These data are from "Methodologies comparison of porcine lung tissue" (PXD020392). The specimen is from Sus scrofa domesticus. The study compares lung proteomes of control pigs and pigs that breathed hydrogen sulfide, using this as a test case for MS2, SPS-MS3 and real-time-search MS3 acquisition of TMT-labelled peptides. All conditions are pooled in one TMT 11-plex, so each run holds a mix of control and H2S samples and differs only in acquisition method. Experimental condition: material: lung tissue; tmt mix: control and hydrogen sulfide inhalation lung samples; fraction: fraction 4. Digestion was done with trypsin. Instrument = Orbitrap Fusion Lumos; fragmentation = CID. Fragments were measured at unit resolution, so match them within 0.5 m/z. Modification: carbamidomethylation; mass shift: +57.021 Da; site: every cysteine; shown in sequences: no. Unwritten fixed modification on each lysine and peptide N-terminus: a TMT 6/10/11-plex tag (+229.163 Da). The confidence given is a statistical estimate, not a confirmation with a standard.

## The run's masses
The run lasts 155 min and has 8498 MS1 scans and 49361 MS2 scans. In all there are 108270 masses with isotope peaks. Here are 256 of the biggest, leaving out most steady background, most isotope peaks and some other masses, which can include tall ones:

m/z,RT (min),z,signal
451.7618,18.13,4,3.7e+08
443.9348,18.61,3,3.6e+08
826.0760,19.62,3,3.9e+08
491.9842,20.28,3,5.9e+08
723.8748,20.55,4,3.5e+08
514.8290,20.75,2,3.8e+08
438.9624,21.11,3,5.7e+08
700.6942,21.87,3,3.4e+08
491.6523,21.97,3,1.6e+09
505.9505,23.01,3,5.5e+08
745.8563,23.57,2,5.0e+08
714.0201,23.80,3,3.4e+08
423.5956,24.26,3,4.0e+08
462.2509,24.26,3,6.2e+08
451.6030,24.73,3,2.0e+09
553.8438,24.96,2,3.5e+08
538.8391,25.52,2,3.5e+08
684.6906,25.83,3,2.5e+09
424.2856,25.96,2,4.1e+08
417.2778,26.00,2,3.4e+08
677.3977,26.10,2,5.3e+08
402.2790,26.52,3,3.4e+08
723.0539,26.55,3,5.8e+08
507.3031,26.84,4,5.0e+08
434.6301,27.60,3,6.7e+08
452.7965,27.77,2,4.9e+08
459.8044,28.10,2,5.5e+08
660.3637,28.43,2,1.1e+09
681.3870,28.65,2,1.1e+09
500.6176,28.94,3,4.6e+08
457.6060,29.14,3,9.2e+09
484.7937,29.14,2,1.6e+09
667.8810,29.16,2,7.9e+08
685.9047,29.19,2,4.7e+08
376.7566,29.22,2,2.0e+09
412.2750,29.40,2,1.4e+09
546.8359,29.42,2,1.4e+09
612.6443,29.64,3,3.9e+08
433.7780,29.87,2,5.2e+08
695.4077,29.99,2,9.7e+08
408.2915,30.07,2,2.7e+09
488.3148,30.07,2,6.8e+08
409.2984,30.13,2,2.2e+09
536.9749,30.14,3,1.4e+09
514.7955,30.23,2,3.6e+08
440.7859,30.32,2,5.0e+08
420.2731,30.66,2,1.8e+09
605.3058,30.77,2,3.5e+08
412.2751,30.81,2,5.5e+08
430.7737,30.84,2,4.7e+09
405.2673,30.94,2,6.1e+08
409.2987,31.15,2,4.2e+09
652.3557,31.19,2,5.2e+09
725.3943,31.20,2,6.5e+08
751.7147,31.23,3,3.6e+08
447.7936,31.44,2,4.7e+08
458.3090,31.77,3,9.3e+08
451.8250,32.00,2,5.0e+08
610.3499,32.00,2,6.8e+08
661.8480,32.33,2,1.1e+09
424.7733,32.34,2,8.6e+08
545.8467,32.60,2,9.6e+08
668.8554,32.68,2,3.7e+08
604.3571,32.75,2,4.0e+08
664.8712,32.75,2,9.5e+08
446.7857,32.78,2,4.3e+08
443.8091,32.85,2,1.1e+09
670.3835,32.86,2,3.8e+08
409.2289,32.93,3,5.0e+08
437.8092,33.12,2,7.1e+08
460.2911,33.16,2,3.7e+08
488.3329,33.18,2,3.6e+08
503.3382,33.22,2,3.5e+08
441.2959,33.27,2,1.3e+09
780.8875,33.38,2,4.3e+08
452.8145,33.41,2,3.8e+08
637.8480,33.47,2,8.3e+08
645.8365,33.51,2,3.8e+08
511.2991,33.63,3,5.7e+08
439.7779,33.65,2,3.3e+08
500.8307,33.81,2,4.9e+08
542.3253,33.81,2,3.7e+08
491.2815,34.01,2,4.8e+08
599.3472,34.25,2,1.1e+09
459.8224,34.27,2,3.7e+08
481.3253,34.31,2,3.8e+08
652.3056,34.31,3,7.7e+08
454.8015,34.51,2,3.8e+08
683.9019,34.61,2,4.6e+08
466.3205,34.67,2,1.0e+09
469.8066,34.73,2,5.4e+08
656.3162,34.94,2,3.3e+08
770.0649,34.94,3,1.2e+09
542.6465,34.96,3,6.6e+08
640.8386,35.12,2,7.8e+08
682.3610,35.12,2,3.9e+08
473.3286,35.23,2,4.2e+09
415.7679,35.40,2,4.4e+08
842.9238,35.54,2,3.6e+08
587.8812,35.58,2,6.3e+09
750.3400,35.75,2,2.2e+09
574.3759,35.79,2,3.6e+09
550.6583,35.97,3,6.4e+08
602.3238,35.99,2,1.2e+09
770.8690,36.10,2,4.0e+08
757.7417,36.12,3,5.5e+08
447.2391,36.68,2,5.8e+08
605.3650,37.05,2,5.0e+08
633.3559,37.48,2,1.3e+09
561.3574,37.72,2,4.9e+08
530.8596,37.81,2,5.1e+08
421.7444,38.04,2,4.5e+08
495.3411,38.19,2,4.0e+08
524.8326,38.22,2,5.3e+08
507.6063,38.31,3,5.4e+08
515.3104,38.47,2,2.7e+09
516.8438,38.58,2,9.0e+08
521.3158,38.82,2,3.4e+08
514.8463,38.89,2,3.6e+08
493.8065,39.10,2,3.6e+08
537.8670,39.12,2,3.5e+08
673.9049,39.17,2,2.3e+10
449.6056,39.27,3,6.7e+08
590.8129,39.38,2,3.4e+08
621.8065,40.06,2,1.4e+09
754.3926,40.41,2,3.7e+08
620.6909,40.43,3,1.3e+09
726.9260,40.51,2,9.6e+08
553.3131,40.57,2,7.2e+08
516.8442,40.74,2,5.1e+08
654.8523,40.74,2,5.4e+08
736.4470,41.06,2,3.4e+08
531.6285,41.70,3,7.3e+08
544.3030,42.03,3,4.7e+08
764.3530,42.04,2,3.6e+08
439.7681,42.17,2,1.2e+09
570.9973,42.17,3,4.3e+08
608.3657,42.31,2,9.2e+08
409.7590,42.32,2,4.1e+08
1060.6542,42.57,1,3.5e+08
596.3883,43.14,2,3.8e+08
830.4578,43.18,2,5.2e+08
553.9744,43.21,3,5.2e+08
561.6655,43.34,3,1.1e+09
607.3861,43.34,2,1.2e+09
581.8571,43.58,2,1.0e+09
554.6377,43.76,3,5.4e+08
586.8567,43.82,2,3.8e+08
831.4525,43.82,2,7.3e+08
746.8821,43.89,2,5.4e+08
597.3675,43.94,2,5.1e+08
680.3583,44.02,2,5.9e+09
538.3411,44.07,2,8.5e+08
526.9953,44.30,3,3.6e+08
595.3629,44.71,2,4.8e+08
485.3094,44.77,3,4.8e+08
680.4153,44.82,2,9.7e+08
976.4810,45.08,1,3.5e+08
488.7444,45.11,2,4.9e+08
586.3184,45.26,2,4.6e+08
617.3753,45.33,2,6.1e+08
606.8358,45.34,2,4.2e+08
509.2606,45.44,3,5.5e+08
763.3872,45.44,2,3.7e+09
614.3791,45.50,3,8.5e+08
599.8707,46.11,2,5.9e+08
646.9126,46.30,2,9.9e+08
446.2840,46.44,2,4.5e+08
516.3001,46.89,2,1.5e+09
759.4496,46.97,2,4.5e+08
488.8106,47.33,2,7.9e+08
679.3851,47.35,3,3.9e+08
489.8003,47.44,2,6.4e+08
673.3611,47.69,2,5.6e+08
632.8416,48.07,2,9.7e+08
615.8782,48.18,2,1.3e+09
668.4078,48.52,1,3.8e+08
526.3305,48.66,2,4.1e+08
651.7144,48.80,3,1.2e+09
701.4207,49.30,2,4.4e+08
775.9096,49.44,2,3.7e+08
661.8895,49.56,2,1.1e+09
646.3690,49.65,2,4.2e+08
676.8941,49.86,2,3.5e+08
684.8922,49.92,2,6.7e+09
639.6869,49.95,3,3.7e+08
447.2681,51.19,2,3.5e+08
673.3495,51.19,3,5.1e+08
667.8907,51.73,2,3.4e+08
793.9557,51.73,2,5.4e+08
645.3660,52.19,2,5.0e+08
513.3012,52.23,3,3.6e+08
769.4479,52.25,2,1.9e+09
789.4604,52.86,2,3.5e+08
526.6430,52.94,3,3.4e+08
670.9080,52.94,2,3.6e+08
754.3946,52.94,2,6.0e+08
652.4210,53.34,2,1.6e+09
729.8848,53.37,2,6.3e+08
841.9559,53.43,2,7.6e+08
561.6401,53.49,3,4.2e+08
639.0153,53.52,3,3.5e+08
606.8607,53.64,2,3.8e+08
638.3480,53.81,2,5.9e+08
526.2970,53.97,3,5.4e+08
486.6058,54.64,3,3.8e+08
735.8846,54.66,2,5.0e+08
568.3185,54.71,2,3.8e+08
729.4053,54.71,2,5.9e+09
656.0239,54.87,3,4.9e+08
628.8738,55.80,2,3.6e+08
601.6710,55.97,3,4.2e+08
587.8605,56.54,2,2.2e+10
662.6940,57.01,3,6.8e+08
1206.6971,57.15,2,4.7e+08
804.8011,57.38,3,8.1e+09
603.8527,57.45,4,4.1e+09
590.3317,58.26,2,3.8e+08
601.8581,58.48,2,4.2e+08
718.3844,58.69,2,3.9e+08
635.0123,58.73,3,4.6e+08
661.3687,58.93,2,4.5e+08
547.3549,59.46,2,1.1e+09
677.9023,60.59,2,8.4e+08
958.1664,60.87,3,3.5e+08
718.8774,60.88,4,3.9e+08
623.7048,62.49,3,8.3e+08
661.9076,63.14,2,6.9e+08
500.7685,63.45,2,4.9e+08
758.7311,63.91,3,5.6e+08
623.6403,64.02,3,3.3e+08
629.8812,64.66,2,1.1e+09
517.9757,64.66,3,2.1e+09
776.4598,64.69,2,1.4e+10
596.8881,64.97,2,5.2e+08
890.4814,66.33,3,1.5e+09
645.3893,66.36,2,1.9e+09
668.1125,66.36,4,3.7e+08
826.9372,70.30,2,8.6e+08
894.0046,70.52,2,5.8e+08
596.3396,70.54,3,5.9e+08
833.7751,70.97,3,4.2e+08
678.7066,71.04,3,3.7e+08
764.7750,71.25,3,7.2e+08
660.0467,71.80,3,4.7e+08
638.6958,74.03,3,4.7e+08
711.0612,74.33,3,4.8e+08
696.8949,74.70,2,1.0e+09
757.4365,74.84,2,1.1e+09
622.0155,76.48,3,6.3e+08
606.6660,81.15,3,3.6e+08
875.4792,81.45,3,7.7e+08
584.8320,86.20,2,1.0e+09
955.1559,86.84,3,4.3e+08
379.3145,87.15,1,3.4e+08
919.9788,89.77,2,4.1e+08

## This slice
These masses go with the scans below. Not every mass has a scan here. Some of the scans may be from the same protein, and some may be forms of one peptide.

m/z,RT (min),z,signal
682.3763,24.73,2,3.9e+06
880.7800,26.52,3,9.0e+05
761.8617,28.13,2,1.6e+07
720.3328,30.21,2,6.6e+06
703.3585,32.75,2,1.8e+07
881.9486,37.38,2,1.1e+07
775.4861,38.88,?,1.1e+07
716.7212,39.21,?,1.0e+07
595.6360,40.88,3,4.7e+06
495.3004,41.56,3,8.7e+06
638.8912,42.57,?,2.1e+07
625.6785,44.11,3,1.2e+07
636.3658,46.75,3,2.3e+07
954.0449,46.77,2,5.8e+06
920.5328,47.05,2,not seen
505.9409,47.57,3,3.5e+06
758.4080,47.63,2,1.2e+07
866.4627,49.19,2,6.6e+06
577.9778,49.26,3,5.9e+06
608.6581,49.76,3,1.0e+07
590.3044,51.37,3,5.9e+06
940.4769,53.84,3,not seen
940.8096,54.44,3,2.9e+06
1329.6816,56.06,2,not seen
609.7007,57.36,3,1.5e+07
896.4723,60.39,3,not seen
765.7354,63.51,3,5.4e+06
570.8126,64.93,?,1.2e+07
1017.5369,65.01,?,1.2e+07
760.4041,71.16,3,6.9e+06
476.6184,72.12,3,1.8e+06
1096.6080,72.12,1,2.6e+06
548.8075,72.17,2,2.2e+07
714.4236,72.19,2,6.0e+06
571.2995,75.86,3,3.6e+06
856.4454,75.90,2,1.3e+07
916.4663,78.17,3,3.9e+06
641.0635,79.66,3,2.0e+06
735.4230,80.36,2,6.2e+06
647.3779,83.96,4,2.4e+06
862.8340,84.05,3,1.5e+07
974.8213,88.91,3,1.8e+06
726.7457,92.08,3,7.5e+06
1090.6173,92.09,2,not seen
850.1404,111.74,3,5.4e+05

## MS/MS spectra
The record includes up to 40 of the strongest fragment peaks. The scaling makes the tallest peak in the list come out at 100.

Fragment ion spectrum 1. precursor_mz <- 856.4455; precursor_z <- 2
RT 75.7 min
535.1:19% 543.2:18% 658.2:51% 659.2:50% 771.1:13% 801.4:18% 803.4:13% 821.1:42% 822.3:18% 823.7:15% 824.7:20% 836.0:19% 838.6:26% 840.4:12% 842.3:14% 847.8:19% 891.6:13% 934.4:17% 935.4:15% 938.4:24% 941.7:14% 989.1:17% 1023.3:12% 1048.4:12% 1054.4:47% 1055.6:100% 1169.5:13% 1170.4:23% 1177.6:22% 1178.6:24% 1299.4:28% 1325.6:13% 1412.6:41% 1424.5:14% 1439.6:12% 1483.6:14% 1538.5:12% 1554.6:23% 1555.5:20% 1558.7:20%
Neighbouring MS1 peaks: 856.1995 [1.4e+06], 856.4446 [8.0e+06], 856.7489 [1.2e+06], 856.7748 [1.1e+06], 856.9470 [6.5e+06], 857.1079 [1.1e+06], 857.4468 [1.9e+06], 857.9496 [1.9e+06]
Peak labels: {"y4": 535.1, "y8": 1054.4, "y9": 1169.5, "b3": 543.2, "b4": 658.2, "b6": 934.4, "b7": 1048.4, "b8": 1177.6, "b5-H2O": 803.4}
Peptide: AIEDYINEFNVR - 99%
Protein: Complement component C9 (C9, A0A8D1TYD7)

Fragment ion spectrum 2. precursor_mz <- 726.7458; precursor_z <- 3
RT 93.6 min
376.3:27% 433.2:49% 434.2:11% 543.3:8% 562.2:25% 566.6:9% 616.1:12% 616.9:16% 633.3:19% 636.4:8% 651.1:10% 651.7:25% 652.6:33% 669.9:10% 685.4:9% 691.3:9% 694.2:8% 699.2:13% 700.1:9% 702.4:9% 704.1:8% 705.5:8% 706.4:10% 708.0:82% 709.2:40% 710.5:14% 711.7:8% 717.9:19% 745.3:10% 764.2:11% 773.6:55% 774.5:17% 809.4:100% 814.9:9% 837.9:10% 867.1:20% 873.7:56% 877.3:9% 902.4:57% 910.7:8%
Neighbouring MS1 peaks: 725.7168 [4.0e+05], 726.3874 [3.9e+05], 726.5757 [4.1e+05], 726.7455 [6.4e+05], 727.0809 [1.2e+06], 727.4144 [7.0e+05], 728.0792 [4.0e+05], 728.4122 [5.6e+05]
Peak labels: {"y1": 376.3, "y2": 433.2, "y3": 562.2, "y4": 633.3, "y5": 764.2, "y6": 877.3, "b5": 745.3, "b12++": 708.0, "b13++": 773.6, "b14++": 809.4, "b15++": 873.7, "b16++": 902.4, "y2 M+1": 434.2}
Peptide: LYPAAADTVVAIMAEGK - 90%
Protein: Malignant T-cell-amplified sequence (A0A8D0PD46)

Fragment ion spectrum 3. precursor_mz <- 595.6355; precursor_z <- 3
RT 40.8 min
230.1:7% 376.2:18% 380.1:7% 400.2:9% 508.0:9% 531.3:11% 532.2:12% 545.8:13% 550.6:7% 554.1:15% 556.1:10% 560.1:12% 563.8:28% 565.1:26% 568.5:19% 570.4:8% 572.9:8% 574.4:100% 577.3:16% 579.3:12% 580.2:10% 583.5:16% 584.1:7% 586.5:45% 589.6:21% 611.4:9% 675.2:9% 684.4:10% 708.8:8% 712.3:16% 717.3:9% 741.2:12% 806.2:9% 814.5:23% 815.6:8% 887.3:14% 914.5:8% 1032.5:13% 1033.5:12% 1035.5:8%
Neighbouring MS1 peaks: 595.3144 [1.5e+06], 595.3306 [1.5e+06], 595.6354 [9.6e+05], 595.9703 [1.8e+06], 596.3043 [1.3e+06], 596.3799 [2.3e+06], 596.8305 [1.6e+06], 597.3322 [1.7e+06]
Peak labels: {"y4": 554.1, "y7": 887.3, "b2": 400.2, "b4": 611.4, "b5": 712.3, "b11++": 741.2, "b12++": 806.2, "parent-H2O+++": 589.6}
Peptide: VAPNTWDAM[+15.9949]HLER - 99%
Protein: Gasdermin D (GSDMD, A0A4X1UWH7)

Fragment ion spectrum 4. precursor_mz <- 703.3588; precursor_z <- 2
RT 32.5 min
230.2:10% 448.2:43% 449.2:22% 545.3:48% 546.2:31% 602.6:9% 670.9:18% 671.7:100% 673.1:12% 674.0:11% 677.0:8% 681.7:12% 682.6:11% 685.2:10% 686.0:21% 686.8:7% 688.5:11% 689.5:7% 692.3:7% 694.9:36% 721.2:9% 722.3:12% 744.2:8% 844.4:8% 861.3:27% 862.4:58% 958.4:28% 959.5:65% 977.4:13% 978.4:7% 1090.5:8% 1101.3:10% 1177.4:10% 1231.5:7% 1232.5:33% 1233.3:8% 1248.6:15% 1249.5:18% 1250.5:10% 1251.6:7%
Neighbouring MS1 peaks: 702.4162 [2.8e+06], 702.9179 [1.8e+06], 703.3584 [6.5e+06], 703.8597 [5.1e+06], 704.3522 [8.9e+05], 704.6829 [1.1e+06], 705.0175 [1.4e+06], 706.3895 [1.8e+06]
Peak labels: {"y4": 448.2, "y9": 861.3, "b3": 545.3, "b6": 744.2, "b8": 958.4, "b11": 1231.5, "y9-NH3": 844.4}
Peptide: SLDGAAVDSADR - 99%
Protein: Protein 4.1 (A0A8D0T2F0)

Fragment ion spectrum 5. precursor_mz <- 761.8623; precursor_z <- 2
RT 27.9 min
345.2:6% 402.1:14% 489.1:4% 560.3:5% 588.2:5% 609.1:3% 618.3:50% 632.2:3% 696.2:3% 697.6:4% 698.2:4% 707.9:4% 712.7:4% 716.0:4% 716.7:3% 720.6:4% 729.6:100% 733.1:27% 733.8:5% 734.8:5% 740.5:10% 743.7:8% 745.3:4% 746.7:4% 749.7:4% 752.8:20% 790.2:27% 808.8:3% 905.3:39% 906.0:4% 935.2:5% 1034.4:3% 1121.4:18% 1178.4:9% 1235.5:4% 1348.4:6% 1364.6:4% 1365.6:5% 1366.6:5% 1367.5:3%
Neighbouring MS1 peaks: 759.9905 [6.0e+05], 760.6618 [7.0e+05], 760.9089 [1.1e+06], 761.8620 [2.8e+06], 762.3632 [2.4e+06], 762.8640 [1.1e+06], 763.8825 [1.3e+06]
Peak labels: {"y3": 345.2, "y6": 618.3, "y7": 733.1, "y9": 935.2, "y10": 1034.4, "y11": 1121.4, "b2": 402.1, "b3": 489.1, "b4": 588.2, "b6": 790.2, "b7": 905.3, "b10": 1178.4, "b11": 1235.5, "b12": 1348.4, "a4": 560.3, "parent-H2O++": 752.8}
Peptide: GDSVSDN[+0.9840]GSEGLR - 99%
Protein: Programmed cell death protein 4 (PDCD4, A0A8D1AM09)

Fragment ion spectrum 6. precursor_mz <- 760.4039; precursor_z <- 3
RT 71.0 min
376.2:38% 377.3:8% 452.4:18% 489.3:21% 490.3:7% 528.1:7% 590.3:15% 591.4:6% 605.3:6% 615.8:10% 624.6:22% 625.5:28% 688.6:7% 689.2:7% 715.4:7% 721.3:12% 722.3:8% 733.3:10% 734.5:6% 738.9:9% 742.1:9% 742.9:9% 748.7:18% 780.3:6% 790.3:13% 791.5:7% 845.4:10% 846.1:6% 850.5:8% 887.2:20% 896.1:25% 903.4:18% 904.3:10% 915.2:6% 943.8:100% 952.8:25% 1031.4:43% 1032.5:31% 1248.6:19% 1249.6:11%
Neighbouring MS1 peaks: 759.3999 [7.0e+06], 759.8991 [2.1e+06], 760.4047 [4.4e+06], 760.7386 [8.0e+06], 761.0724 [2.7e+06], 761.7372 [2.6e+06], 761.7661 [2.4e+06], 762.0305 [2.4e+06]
Peak labels: {"y1": 376.2, "y2": 489.3, "y3": 590.3, "y4": 721.3, "y5": 850.5, "y9": 1248.6, "y9++": 624.6, "y10++": 688.6, "b3": 605.3, "b4": 733.3, "b5": 790.3, "b6": 903.4, "b6++": 452.4, "b7": 1031.4, "b12++": 780.3, "b13++": 845.4, "b14++": 896.1, "b15++": 952.8, "y9-H2O++": 615.8, "y3 M+1": 591.4, "b4 M+1": 734.5, "b5 M+1": 791.5, "b6 M+1": 904.3, "b7 M+1": 1032.5, "y9 M+1": 1249.6}
Peptide: FEVQGLQPN[+0.9840]GEEMTLK - 90%
Protein: Ubiquitin-like modifier-activating enzyme 1 (UBA1, A0A0B8RZ10)

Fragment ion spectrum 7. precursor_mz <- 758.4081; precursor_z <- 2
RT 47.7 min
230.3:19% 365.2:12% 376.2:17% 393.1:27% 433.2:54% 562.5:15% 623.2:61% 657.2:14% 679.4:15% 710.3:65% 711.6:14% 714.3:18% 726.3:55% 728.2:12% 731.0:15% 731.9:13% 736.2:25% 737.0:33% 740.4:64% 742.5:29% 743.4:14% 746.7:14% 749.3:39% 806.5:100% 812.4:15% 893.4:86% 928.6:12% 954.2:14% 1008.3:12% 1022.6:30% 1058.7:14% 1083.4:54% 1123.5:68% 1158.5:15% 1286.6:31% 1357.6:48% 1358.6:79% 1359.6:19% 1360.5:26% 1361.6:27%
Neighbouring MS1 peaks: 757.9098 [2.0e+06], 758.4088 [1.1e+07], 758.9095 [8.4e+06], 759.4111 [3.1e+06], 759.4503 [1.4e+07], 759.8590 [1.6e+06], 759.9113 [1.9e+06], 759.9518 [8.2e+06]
Peak labels: {"y1": 376.2, "y2": 433.2, "y5": 806.5, "y6": 893.4, "y7": 1022.6, "y8": 1123.5, "y8++": 562.5, "b1": 393.1, "b3": 623.2, "b4": 710.3, "b7": 1083.4, "a1": 365.2, "parent-H2O++": 749.3}
Peptide: YTESPFEGK - 99%
Protein: Microtubule associated protein 1B (MAP1B, A0A287BL20)

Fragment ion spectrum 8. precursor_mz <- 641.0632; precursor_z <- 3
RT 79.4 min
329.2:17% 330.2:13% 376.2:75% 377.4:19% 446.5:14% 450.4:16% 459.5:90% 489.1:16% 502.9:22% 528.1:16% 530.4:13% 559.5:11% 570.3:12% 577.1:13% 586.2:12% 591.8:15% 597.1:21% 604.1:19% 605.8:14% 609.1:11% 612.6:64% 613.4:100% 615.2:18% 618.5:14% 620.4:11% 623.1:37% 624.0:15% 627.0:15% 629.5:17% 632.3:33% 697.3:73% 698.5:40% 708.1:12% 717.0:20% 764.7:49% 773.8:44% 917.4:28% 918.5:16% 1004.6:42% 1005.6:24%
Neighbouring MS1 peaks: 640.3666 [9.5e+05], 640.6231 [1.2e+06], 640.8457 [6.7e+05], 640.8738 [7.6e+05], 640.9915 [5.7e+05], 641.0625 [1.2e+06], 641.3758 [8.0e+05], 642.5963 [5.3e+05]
Peak labels: {"y1": 376.2, "y2": 489.1, "y6": 917.4, "y6++": 459.5, "y9++": 612.6, "b5": 697.3, "b7++": 446.5, "b8": 1004.6, "b8++": 502.9, "b12++": 717.0, "b13++": 773.8, "b5 M+1": 698.5, "y6 M+1": 918.5, "b8 M+1": 1005.6}
Peptide: AILGLPPLPEDSIK - 90%
Protein: Striatin-interacting protein 1 (STRIP1, A0A4X1TD37)

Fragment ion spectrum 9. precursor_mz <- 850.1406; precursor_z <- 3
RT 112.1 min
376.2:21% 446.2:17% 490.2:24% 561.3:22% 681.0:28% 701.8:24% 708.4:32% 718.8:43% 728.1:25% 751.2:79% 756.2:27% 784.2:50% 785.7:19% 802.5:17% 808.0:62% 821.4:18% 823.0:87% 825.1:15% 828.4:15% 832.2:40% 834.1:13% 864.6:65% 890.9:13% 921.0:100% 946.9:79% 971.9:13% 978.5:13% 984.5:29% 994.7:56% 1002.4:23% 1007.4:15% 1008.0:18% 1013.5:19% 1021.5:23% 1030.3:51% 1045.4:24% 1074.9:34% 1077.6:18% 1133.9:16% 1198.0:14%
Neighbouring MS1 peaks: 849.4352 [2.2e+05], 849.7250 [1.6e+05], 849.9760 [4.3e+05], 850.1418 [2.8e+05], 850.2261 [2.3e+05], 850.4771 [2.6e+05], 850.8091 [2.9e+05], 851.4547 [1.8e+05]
Peak labels: {"y1": 376.2, "y2": 490.2, "y3": 561.3, "y4": 708.4, "y5": 821.4, "b10++": 701.8, "b11++": 751.2, "b12++": 808.0, "b13++": 864.6, "b14++": 921.0, "b15++": 994.7, "b16++": 1030.3, "b5-H2O": 828.4, "a2": 446.2}
Peptide: MLQEDELQDAVLLLFANK - 90%
Protein: a variant or close relative of ARF GTPase 3 (A0A8D1CVJ7)

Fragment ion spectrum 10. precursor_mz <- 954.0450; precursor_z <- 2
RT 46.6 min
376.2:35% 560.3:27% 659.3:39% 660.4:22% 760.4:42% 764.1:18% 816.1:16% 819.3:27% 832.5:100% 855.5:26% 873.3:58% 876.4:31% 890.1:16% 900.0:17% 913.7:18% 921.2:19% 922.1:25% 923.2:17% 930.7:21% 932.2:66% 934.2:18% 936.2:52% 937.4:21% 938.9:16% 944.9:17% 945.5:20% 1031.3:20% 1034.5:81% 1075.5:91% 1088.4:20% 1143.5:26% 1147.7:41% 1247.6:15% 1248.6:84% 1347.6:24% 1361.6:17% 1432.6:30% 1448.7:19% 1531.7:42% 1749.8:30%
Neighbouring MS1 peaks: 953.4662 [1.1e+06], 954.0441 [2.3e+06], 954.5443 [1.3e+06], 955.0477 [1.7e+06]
Peak labels: {"y1": 376.2, "y4": 660.4, "y6": 832.5, "y8": 1034.5, "y9": 1147.7, "y10": 1248.6, "y11": 1347.6, "y12": 1448.7, "b3": 560.3, "b4": 659.3, "b5": 760.4, "b6": 873.3, "b8": 1075.5, "b10": 1247.6, "b11": 1361.6, "b12": 1432.6, "b13": 1531.7, "b6-H2O": 855.5, "parent-H2O++": 944.9}
Peptide: TQTVTLSDTANAVK - 99%
Protein: Protein 4.1 (A0A8D0T2F0)

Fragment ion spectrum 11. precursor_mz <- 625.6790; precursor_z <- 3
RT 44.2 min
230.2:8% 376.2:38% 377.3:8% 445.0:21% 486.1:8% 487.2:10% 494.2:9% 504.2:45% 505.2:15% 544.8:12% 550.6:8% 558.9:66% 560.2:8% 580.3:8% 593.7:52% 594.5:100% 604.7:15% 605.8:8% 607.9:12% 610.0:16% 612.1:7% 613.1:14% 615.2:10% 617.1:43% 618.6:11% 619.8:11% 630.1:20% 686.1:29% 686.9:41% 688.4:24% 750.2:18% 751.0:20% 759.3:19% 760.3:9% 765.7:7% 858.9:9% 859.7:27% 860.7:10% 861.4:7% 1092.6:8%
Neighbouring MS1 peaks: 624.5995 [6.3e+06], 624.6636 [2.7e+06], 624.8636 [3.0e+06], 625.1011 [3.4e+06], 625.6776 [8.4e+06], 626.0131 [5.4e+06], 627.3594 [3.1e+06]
Peak labels: {"y1": 376.2, "y2": 504.2, "y3": 617.1, "y4": 688.4, "y11++": 765.7, "b3": 630.1, "b8++": 594.5, "b10++": 686.1, "b11++": 750.2, "y2-NH3": 487.2, "b3-H2O": 612.1, "b3-NH3": 613.1, "y6++ or b5++": 445.0, "b6++ or y7++": 494.2, "y8++ or b7++": 558.9, "y5 or b4": 759.3, "parent-H2O+++": 619.8, "y1 M+1": 377.3, "y2 M+1": 505.2}
Peptide: DREEEVEAALQK - 99%
Protein: Serine/threonine-protein kinase MRCK beta (CDC42BPB, A0A480JSC9)

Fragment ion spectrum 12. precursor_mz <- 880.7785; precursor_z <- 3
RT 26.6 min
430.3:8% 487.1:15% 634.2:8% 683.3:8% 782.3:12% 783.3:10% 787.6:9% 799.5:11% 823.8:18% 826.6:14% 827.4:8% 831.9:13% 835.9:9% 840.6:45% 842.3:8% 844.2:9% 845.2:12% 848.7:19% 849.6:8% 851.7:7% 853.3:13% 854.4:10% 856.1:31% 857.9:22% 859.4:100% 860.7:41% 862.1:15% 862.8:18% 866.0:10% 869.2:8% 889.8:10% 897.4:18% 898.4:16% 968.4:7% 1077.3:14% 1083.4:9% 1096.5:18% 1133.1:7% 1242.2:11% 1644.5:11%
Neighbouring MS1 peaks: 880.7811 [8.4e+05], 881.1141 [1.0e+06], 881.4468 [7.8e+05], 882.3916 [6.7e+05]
Peak labels: {"y4": 634.2, "y6": 859.4, "y6++": 430.3, "y8": 1083.4, "y19++": 1077.3, "b2": 487.1, "b4": 683.3, "b5": 782.3, "b6": 897.4, "b7": 968.4, "b8": 1096.5, "y6-NH3": 842.3}
Peptide: QEPVVDAQSGETSSHPQGNSK - 99%
Protein: WDFY family member 4 (WDFY4, A0A0B8RZY5)

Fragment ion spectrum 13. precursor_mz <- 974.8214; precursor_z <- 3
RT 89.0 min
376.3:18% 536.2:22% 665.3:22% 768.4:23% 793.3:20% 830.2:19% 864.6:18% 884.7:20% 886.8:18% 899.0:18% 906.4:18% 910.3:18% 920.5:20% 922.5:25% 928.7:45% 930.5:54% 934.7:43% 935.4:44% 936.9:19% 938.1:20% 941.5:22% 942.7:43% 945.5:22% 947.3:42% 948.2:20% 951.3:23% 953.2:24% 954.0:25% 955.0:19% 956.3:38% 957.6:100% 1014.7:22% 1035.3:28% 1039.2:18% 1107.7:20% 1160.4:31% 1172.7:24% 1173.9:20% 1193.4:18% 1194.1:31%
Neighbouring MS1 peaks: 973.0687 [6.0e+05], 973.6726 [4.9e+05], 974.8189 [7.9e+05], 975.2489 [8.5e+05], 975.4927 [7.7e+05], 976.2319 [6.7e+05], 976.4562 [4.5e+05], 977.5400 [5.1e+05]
Peak labels: {"y1": 376.3, "y2": 536.2, "y3": 665.3, "y4": 793.3, "y5": 906.4, "y6": 1035.3, "b11++": 768.4, "b18++": 1193.4}
Peptide: DVTELSQYLQESTYELQECK with an M+1 precursor - 90%
Protein: Dystonin (A0A8D0SR96)

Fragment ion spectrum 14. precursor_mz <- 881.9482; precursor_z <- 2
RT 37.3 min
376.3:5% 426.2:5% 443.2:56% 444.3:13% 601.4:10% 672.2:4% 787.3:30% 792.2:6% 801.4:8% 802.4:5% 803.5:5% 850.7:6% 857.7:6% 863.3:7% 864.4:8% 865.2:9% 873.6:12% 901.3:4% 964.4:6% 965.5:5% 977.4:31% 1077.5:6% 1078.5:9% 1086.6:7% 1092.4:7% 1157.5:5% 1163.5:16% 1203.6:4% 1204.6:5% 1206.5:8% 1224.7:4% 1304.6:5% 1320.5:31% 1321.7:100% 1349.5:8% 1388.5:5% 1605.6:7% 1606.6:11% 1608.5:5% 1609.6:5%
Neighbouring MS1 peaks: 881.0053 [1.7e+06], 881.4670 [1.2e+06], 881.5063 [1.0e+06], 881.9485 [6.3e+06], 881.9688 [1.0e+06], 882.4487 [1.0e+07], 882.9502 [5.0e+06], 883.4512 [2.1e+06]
Peak labels: {"y4": 443.2, "b5": 801.4, "b6": 964.4, "b7": 1077.5, "b9": 1320.5, "y4-NH3": 426.2, "parent-NH3++": 873.6, "y4 M+1": 444.3, "b5 M+1": 802.4, "b6 M+1": 965.5}
Peptide: EQSNIYLQN[+0.9840]GPNR - 40% / VDENNPEYLRER - 10%
The fragments do not clearly separate these candidates.
Protein: Ceruloplasmin (I3VKE6), if the peptide is right

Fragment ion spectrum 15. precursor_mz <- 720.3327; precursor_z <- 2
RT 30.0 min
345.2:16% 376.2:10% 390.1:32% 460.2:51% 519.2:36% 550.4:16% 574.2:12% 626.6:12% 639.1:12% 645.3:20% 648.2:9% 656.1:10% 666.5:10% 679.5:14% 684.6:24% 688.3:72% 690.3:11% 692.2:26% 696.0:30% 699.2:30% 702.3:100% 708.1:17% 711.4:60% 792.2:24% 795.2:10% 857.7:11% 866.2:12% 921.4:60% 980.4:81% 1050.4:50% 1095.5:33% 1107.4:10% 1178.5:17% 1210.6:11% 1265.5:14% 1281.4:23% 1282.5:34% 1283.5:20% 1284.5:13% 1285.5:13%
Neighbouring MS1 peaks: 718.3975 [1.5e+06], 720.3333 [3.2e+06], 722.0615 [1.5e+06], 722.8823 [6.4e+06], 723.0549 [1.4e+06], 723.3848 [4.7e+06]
Peak labels: {"y4": 390.1, "y5": 519.2, "y6": 648.2, "y7": 795.2, "y9": 980.4, "y10": 1095.5, "b1": 345.2, "b2": 460.2, "b3": 574.2, "b4": 645.3, "b5": 792.2, "b6": 921.4, "b7": 1050.4, "b8": 1107.4, "b9": 1178.5, "b10": 1265.5, "parent-H2O++": 711.4}
Peptide: DDNAFEEGASR - 99%
Protein: Optineurin (OPTN, Q7YS99)

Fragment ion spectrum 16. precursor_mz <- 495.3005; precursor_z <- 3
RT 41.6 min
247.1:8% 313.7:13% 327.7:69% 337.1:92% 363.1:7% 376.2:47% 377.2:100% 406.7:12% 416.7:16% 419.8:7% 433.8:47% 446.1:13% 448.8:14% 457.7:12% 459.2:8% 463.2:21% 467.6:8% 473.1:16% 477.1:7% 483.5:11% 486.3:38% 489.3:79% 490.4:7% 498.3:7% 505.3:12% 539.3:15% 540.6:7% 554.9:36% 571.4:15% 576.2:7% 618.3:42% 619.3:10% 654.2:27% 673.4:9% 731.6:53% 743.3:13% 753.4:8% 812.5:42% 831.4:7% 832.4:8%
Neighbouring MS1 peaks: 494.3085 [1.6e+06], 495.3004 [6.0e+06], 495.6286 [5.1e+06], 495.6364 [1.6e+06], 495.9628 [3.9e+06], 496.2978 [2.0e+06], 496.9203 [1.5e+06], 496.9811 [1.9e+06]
Peak labels: {"y1": 376.2, "y2": 489.3, "y3": 618.3, "y4": 731.6, "b4": 654.2, "b4++": 327.7, "b5": 753.4, "b5++": 377.2, "b6++": 433.8, "b7++": 498.3, "b8++": 554.9, "y5-H2O++": 406.7, "y2 M+1": 490.4, "y3 M+1": 619.3}
Peptide: EASHVLELK - 98%
Protein: Serine/threonine-protein kinase MRCK beta (CDC42BPB, A0A480JSC9)

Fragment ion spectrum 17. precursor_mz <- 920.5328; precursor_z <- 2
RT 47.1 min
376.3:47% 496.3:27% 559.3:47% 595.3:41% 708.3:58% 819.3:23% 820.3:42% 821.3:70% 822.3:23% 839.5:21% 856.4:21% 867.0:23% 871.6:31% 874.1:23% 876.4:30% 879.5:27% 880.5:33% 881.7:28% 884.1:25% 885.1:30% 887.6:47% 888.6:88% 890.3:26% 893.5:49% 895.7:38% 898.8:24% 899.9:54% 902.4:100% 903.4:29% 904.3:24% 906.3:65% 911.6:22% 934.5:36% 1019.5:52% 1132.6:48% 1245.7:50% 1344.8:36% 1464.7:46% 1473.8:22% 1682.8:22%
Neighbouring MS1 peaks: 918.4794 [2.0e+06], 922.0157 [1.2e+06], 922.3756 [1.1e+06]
Peak labels: {"y1": 376.3, "y5": 819.3, "y6": 906.3, "y7": 1019.5, "y8": 1132.6, "y9": 1245.7, "y10": 1344.8, "y11": 1473.8, "b2": 496.3, "b3": 595.3, "b4": 708.3, "b5": 821.3, "b6": 934.5, "b11": 1464.7, "parent-H2O++": 911.6, "b5 M+1": 822.3}
Peptide: HEVLLISAEQDK - 99%
Protein: Vigilin (HDLBP, A0A0B8S073)

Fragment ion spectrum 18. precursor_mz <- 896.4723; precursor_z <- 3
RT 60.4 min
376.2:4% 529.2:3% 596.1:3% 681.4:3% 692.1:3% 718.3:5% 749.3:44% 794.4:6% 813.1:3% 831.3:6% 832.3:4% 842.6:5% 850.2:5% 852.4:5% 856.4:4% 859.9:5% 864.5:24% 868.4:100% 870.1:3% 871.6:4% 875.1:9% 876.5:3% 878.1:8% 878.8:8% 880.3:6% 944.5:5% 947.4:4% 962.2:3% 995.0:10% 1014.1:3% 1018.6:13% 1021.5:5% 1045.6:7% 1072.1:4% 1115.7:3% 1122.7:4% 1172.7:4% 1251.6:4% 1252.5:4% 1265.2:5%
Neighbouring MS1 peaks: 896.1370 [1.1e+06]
Peak labels: {"y6": 681.4, "y7": 794.4, "y10": 1021.5, "y12": 1251.6, "b6": 831.3, "b7": 944.5, "b8": 1045.6, "b18++": 1072.1, "b19++": 1115.7, "b20++": 1172.7, "b17-H2O++ or b17-NH3++": 995.0, "y12 M+1": 1252.5}
Peptide: DTANSILTYQVETGGIIHSNPAR with an M+1 precursor - 90%
Protein: Dystonin (A0A8D0SR96)

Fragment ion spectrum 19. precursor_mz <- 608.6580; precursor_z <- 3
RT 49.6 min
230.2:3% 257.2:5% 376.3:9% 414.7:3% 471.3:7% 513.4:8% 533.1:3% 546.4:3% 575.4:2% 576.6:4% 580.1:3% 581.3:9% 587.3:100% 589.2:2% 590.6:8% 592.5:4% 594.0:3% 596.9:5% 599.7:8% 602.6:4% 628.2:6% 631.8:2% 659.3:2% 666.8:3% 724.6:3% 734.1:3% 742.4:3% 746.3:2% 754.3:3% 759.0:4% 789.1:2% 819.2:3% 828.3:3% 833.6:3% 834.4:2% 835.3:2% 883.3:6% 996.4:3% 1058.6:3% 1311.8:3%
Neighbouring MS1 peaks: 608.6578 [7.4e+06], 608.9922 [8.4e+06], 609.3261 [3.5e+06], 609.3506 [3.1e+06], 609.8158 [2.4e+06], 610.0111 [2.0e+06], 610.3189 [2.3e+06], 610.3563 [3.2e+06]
Peak labels: {"y1": 376.3, "y2": 513.4, "y2++": 257.2, "y3": 628.2, "y5": 828.3, "y5++": 414.7, "y6++": 471.3, "y9++": 666.8, "b4": 754.3, "b5": 883.3, "b6": 996.4}
Peptide: M[+15.9949]DYVEISIDHK - 99%
Protein: Vigilin (HDLBP, A0A0B8S073)

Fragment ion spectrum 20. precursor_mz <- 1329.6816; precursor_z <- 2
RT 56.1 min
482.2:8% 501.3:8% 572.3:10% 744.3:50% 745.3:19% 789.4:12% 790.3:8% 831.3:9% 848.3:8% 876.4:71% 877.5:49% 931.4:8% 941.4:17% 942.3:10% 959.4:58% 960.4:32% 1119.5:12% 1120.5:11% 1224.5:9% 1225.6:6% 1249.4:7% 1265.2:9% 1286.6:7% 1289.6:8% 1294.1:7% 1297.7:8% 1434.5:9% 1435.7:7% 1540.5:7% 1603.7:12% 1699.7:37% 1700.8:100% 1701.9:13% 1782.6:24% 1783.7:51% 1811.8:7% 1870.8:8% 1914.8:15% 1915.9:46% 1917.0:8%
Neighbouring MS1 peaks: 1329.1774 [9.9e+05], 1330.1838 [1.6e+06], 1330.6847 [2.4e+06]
Peak labels: {"y4": 482.2, "y7": 789.4, "y8": 876.4, "y11": 1119.5, "y14": 1434.5, "y17": 1699.7, "y19": 1914.8, "b3": 501.3, "b4": 572.3, "b6": 744.3, "b7": 831.3, "b8": 959.4, "b11": 1224.5, "b17": 1782.6, "b8-H2O": 941.4, "a8": 931.4, "b6 M+1": 745.3, "y8 M+1": 877.5, "b8 M+1": 960.4, "b11 M+1": 1225.6}
Peptide: AEAAGDSQPPAVSEGADSPPLPPLR - 90%
Protein: Synaptic vesicle membrane protein VAT-1 homolog (VAT1, A0A8D0YLH0)

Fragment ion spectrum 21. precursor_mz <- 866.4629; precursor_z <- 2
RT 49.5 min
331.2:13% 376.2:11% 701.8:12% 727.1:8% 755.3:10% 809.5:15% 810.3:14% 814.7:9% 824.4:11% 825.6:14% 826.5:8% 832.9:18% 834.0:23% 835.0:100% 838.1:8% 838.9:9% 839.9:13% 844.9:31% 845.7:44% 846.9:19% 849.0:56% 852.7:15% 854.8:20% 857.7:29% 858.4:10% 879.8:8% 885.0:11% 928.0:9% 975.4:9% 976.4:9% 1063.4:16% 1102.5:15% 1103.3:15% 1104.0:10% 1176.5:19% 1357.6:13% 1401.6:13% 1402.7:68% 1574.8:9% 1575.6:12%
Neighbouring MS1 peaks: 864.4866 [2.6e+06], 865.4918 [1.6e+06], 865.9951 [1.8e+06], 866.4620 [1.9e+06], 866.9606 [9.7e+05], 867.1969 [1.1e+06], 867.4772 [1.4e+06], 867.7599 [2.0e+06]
Peak labels: {"y1": 376.2, "y4": 755.3, "y6": 975.4, "y10": 1401.6, "y10++": 701.8, "b1": 331.2, "parent-H2O++": 857.7}
Peptide: TPELSGYSYEK - 90%
Protein: Microtubule associated protein 1B (MAP1B, A0A287BL20)

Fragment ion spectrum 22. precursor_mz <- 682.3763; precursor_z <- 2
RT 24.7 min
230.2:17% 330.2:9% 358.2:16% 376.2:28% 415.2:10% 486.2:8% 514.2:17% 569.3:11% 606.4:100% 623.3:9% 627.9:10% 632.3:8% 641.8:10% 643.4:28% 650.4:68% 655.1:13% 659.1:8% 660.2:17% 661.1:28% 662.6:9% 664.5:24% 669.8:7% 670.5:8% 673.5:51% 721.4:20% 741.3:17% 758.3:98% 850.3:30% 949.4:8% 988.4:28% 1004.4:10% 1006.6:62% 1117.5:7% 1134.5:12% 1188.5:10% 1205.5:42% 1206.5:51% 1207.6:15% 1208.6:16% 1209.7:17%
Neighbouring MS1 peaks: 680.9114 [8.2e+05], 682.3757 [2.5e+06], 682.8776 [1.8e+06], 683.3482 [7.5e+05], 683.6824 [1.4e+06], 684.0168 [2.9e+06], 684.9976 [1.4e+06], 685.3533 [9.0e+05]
Peak labels: {"y1": 376.2, "y3": 606.4, "y4": 721.4, "y5": 850.3, "y6": 949.4, "y7": 1006.6, "b1": 358.2, "b2": 415.2, "b3": 514.2, "b4": 643.4, "b5": 758.3, "b7": 988.4, "b5-NH3": 741.3, "a1": 330.2, "a3": 486.2, "parent-H2O++": 673.5}
Peptide: QGVEDTEK - 99%
Protein: Microtubule associated protein 1B (MAP1B, A0A287BL20)

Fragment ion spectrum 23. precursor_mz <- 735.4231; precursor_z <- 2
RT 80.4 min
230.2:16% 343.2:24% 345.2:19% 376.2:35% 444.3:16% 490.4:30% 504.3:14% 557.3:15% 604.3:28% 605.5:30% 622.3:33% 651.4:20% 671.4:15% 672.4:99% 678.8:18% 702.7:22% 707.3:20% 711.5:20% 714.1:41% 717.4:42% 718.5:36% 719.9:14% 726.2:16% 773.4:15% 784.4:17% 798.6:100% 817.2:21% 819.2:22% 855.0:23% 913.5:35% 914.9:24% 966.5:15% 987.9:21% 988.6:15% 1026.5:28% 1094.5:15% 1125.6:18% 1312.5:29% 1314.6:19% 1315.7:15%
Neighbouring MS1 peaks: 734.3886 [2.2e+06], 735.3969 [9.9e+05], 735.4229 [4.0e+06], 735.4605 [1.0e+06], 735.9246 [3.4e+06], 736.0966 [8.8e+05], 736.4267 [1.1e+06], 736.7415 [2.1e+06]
Peak labels: {"y1": 376.2, "y2": 504.3, "y3": 651.4, "y4": 798.6, "y5": 913.5, "y6": 1026.5, "y7": 1125.6, "b1": 345.2, "b2": 444.3, "b3": 557.3, "b4": 672.4, "b6": 966.5, "b7": 1094.5}
Peptide: DVLDFFQK - 99%
Protein: Kynurenine 3-monooxygenase (KMO, Q9MZS9)

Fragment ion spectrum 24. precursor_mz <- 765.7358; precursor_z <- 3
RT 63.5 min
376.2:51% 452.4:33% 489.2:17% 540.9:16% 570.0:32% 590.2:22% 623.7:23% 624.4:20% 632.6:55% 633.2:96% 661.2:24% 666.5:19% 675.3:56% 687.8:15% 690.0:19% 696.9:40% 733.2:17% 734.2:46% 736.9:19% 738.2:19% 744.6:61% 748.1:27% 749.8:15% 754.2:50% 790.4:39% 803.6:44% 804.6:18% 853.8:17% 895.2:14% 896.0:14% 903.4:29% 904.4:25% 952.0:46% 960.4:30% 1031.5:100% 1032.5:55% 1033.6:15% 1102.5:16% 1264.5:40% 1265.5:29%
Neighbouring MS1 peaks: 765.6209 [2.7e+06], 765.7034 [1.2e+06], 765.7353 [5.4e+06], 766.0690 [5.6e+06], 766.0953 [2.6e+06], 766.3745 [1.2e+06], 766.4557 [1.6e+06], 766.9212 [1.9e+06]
Relative to scan 6, the neutral mass is about 16.00 Da heavier. The peaks in common include scan 6's b4, b5, b6, b7, y1, y2 and y3. Moved by the same mass, divided by the ion's charge: scan 6's b13++ to 853.8, y9 to 1264.5, y10++ to 696.9.
Peak labels: {"y1": 376.2, "y2": 489.2, "y3": 590.2, "y9": 1264.5, "y9++": 633.2, "y10++": 696.9, "b4": 733.2, "b5": 790.4, "b6": 903.4, "b7": 1031.5, "b13++": 853.8, "y9-H2O++": 623.7, "y10-H2O++": 687.8, "b15++ or y15++": 960.4, "b7 M+1": 1032.5, "y9 M+1": 1265.5}
Peptide: FEVQGLQPN[+0.9840]GEEM[+15.9949]TLK - 75% / FEVQGLQP[+15.9949]N[+0.9840]GEEMTLK - 15%
The fragments leave the site open.
Protein: Ubiquitin-like modifier-activating enzyme 1 (UBA1, A0A0B8RZ10)

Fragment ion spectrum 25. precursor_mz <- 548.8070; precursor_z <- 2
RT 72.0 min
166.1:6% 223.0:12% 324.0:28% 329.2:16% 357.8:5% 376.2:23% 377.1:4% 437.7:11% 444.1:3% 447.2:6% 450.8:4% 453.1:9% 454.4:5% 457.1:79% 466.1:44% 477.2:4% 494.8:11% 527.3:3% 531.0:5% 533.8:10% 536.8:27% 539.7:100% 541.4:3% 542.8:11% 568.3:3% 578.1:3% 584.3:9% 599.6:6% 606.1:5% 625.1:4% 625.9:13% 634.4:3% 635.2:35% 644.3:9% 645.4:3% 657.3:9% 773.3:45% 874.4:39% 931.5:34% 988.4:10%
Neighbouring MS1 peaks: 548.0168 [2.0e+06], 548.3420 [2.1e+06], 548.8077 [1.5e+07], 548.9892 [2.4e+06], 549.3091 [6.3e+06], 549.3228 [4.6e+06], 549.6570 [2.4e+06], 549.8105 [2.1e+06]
Peak labels: {"y1": 166.1, "y2": 223.0, "y3": 324.0, "y4": 453.1, "b2": 444.1, "b4": 644.3, "b5": 773.3, "b6": 874.4, "b7": 931.5, "parent-H2O++": 539.7, "b4 M+1": 645.4}
Peptide: TLSIETGF - 99%
Protein: ATP-dependent 6-phosphofructokinase (A0A480UKG5)

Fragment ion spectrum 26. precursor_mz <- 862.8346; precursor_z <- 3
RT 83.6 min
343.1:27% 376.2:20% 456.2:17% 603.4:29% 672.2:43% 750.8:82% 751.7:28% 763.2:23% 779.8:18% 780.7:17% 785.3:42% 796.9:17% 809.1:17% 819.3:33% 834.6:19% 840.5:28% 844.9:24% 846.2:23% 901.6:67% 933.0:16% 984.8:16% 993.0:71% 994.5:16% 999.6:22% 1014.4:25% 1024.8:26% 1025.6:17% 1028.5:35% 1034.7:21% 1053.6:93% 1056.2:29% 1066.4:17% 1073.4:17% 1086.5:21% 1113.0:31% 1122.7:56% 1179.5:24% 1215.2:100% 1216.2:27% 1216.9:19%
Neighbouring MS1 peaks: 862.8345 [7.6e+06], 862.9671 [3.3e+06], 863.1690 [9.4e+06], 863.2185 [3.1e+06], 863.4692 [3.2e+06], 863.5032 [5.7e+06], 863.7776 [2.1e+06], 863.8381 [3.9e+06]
Peak labels: {"y6": 672.2, "y7": 785.3, "y9": 1028.5, "y11++": 750.8, "y16++": 993.0, "y17++": 1066.4, "y18++": 1122.7, "b1": 343.1, "b2": 456.2, "b3": 603.4, "b8": 1086.5, "b10++": 779.8, "b12++": 901.6, "b14++": 1014.4, "b15-H2O++": 1056.2}
Peptide: IIFPAAEDKDQDLITIIGR - 90%
Protein: Vigilin (HDLBP, A0A0B8S073)

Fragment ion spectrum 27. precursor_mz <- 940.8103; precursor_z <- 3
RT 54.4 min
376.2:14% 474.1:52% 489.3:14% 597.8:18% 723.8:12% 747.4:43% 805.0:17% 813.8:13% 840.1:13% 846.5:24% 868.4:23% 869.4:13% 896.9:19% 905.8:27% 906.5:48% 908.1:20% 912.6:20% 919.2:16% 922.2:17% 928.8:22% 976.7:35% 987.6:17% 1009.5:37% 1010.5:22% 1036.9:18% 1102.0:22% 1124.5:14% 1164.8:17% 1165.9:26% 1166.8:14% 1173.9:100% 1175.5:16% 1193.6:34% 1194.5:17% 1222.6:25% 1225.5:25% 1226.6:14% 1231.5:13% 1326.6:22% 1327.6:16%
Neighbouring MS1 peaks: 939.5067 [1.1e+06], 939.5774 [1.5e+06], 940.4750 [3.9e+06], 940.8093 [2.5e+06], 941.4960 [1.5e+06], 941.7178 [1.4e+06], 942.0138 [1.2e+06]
Peak labels: {"y1": 376.2, "y2": 489.3, "y5": 846.5, "y6": 1009.5, "y7": 1124.5, "y8": 1225.5, "y9": 1326.6, "y11++": 813.8, "y14++": 976.7, "y18++": 1173.9, "y19++": 1231.5, "b2": 474.1, "b6": 868.4, "b9": 1193.6, "b14++": 905.8, "b15++": 987.6, "b16++": 1036.9, "b18++": 1165.9, "b19++": 1222.6, "y11-H2O++": 805.0, "b9-H2O": 1175.5, "b14-H2O++": 896.9, "y4 or b11++": 747.4, "b6 M+1": 869.4, "y6 M+1": 1010.5, "b9 M+1": 1194.5, "y8 M+1": 1226.6, "y9 M+1": 1327.6}
Peptide: EN[+0.9840]GVTHPIDYHTTDYVEEIK with an M+1 precursor - 90%
Protein: Synaptic vesicle membrane protein VAT-1 homolog (VAT1, A0A8D0YLH0)

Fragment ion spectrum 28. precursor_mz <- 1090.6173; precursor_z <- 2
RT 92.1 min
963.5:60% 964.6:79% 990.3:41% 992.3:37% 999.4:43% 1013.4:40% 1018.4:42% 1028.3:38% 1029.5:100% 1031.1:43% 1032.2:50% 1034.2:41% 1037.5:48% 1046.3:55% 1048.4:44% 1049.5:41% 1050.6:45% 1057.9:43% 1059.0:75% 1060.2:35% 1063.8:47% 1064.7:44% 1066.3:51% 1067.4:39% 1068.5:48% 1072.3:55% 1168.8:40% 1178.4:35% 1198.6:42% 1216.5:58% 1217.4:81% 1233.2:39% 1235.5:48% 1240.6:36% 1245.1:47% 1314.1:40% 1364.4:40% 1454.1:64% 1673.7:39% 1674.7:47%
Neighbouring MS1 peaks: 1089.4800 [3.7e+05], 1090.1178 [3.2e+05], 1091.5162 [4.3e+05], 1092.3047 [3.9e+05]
Peak labels: none made
Peptide: LYPAAADTVVAIMAEGK with an M+2 precursor - 50% / YILPILGMDGMRSQK - 10%
The fragments do not clearly separate these candidates.
Protein: Malignant T-cell-amplified sequence (A0A8D0PD46), if the peptide is right

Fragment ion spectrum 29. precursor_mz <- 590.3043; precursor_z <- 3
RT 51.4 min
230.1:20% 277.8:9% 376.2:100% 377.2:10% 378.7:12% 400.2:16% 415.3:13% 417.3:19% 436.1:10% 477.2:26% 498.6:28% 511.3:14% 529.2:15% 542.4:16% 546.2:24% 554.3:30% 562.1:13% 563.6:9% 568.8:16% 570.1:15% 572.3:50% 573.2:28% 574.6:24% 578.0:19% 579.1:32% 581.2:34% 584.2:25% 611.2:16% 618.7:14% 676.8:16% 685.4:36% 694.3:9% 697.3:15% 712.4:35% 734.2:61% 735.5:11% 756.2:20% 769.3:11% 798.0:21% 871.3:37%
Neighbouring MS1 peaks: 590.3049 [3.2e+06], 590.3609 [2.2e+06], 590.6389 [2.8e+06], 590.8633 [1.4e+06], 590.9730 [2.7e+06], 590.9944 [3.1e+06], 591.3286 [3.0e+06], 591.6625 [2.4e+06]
Compared with scan 3, the neutral mass is about 15.99 Da lighter. Shared peaks include that scan's b2, b4, b5 and y4. Shifted by that mass, divided by the ion's charge: scan 3's b12++ to 798.0, y7 to 871.3.
Peak labels: {"y3": 417.3, "y4": 554.3, "y4++": 277.8, "y6": 756.2, "y6++": 378.7, "y7": 871.3, "y7++": 436.1, "y8++": 529.2, "b2": 400.2, "b4": 611.2, "b5": 712.4, "b12++": 798.0, "y5 or y11++": 685.4}
Peptide: VAPNTWDAMHLER - 99%
Protein: Gasdermin D (GSDMD, A0A4X1UWH7)

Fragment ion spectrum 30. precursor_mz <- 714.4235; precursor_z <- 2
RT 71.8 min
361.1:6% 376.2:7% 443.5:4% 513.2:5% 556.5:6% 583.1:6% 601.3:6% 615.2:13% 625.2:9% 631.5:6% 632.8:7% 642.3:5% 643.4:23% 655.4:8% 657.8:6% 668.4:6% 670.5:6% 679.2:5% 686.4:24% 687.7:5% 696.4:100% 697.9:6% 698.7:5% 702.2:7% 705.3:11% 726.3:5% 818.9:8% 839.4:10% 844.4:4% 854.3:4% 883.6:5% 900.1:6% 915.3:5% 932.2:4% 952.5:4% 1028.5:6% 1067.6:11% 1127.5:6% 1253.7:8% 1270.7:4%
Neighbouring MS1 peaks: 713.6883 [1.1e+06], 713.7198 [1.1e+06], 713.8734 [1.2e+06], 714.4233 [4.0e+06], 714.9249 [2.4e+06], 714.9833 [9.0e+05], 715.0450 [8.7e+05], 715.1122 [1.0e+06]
Peak labels: {"y3": 361.1, "y8": 844.4, "y9": 915.3, "y10": 1028.5, "y11": 1127.5, "b3": 513.2, "b5": 655.4, "b6": 726.3, "b7": 839.4, "b8": 952.5, "b9": 1067.6, "b11": 1253.7, "parent-H2O++": 705.3}
Peptide: AVLAAAILDADR - 99%
Protein: Serine/threonine-protein kinase MRCK beta (CDC42BPB, A0A480JSC9)

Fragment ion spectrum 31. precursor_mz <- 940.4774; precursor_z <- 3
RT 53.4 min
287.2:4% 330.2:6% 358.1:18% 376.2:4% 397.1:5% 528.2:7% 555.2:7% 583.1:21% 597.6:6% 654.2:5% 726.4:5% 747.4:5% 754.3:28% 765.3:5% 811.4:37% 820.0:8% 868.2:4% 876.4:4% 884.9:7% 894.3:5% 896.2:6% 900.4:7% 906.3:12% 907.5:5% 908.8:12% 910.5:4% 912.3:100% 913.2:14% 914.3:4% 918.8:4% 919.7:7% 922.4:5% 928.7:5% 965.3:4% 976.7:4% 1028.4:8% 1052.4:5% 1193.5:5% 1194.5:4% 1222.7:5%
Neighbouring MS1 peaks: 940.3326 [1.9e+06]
Peak labels: {"y1": 376.2, "y14++": 976.7, "b9": 1193.5, "b9++": 597.6, "b14++": 906.3, "y1-H2O": 358.1, "b9 M+1": 1194.5}
Peptide: EN[+0.9840]GVTHPIDYHTTDYVEEIK - 30%
Protein: Synaptic vesicle membrane protein VAT-1 homolog (VAT1, A0A8D0YLH0), if the peptide is right

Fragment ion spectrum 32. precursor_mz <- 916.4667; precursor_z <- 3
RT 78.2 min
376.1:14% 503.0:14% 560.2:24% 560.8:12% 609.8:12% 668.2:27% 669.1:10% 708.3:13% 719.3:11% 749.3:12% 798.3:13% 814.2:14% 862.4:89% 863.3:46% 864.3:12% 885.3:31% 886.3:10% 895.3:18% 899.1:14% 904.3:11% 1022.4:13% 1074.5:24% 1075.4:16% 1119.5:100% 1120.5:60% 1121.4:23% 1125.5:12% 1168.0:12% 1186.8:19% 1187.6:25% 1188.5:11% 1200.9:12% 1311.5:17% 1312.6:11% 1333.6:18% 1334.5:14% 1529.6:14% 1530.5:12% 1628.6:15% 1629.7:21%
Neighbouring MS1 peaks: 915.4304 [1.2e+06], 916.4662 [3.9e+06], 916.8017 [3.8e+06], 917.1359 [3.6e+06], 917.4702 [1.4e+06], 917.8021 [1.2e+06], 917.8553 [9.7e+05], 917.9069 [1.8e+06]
Peak labels: {"y6": 798.3, "y7": 885.3, "y8": 1022.4, "y9": 1119.5, "y9++": 560.2, "y10++": 609.8, "y11": 1333.6, "y15++": 895.3, "b4": 749.3, "b5": 862.4, "b7": 1074.5, "b8": 1187.6, "b10++": 708.3, "b11": 1529.6, "b5 M+1": 863.3, "y7 M+1": 886.3, "b7 M+1": 1075.4, "y9 M+1": 1120.5, "b8 M+1": 1188.5, "y11 M+1": 1334.5, "b11 M+1": 1530.5}
Peptide: IYNEIPDINLDVPHSYSMLER - 99%
Protein: Programmed cell death protein 4 (PDCD4, A0A8D1AM09)

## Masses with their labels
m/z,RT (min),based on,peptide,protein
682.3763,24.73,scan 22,QGVEDTEK,MAP1B
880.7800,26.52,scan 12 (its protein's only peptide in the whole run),QEPVVDAQSGETSSHPQGNSK,WDFY4 (rests on one peptide)
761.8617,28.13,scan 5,GDSVSDN[+0.9840]GSEGLR,PDCD4
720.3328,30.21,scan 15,DDNAFEEGASR,OPTN
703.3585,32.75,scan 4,SLDGAAVDSADR,Protein 4.1 (A0A8D0T2F0)
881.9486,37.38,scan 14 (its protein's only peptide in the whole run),EQSNIYLQN[+0.9840]GPNR (only a guess),"Ceruloplasmin (I3VKE6), if the peptide is right (rests on one peptide)"
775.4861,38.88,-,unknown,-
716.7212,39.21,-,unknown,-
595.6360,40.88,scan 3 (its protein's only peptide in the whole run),VAPNTWDAM[+15.9949]HLER,GSDMD (rests on one peptide)
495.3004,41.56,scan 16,EASHVLELK,CDC42BPB
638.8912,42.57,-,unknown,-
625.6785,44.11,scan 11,DREEEVEAALQK,CDC42BPB
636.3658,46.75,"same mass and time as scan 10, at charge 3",TQTVTLSDTANAVK,Protein 4.1 (A0A8D0T2F0)
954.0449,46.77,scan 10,TQTVTLSDTANAVK,Protein 4.1 (A0A8D0T2F0)
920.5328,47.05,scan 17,HEVLLISAEQDK,HDLBP
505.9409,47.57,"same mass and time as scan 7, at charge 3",YTESPFEGK,MAP1B
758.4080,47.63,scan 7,YTESPFEGK,MAP1B
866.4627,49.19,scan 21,TPELSGYSYEK,MAP1B
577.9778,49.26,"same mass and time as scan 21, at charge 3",TPELSGYSYEK,MAP1B
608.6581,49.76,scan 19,M[+15.9949]DYVEISIDHK,HDLBP
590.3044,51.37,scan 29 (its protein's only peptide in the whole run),VAPNTWDAMHLER,GSDMD (rests on one peptide)
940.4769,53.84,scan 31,EN[+0.9840]GVTHPIDYHTTDYVEEIK (only a guess),"VAT1, if the peptide is right"
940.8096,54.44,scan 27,EN[+0.9840]GVTHPIDYHTTDYVEEIK with an M+1 precursor,VAT1
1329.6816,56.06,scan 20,AEAAGDSQPPAVSEGADSPPLPPLR,VAT1
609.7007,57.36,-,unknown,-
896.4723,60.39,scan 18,DTANSILTYQVETGGIIHSNPAR with an M+1 precursor,Dystonin (A0A8D0SR96)
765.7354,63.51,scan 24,FEVQGLQPN[+0.9840]GEEM[+15.9949]TLK (site uncertain),UBA1
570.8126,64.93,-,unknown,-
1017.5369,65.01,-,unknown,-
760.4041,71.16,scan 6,FEVQGLQPN[+0.9840]GEEMTLK,UBA1
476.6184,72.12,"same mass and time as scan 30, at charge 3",AVLAAAILDADR,CDC42BPB
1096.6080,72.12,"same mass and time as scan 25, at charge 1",TLSIETGF,ATP-dependent 6-phosphofructokinase (A0A480UKG5)
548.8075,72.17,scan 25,TLSIETGF,ATP-dependent 6-phosphofructokinase (A0A480UKG5)
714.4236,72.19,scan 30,AVLAAAILDADR,CDC42BPB
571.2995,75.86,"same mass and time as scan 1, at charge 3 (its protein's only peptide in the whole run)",AIEDYINEFNVR,Complement component C9 (A0A8D1TYD7) (rests on one peptide)
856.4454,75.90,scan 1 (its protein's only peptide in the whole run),AIEDYINEFNVR,Complement component C9 (A0A8D1TYD7) (rests on one peptide)
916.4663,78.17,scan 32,IYNEIPDINLDVPHSYSMLER,PDCD4
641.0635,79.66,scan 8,AILGLPPLPEDSIK,STRIP1
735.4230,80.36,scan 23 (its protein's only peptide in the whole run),DVLDFFQK,KMO (rests on one peptide)
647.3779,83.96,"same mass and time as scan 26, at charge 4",IIFPAAEDKDQDLITIIGR,HDLBP
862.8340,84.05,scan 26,IIFPAAEDKDQDLITIIGR,HDLBP
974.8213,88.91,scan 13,DVTELSQYLQESTYELQECK with an M+1 precursor,Dystonin (A0A8D0SR96)
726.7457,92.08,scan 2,LYPAAADTVVAIMAEGK,Malignant T-cell-amplified sequence (A0A8D0PD46)
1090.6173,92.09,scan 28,LYPAAADTVVAIMAEGK with an M+2 precursor (only a guess),"Malignant T-cell-amplified sequence (A0A8D0PD46), if the peptide is right"
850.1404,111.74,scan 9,MLQEDELQDAVLLLFANK,a variant or close relative of ARF GTPase 3 (A0A8D1CVJ7)

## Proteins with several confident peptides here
- Scans 4 and 10: 2 peptides of Protein 4.1 (A0A8D0T2F0). These scans cover residues 561-572 and 747-760 of its 877 residues.
- Scans 5 and 32: 2 peptides of Programmed cell death protein 4 (PDCD4, A0A8D1AM09). These scans cover residues 76-88 and 410-430 of its 471 residues.
- Scans 7, 21 and 22: 3 peptides of Microtubule associated protein 1B (MAP1B, A0A287BL20). These scans cover residues 920-927, 1430-1438 and 1972-1982 of its 2474 residues.
- Scans 11, 16 and 30: 3 peptides of Serine/threonine-protein kinase MRCK beta (CDC42BPB, A0A480JSC9). These scans cover residues 600-611, 705-713 and 1243-1254 of its 1712 residues.
- Scans 13 and 18: 2 peptides of Dystonin (A0A8D0SR96). These scans cover residues 2009-2031 and 4486-4505 of its 7780 residues.
- Scans 17, 19 and 26: 3 peptides of Vigilin (HDLBP, A0A0B8S073). These scans cover residues 210-221, 435-445 and 761-779 of its 1268 residues.
- Scans 20 and 27: 2 peptides of Synaptic vesicle membrane protein VAT-1 homolog (VAT1, A0A8D0YLH0). These scans cover residues 32-56 and 238-257 of its 400 residues. Scan 31 may belong here too.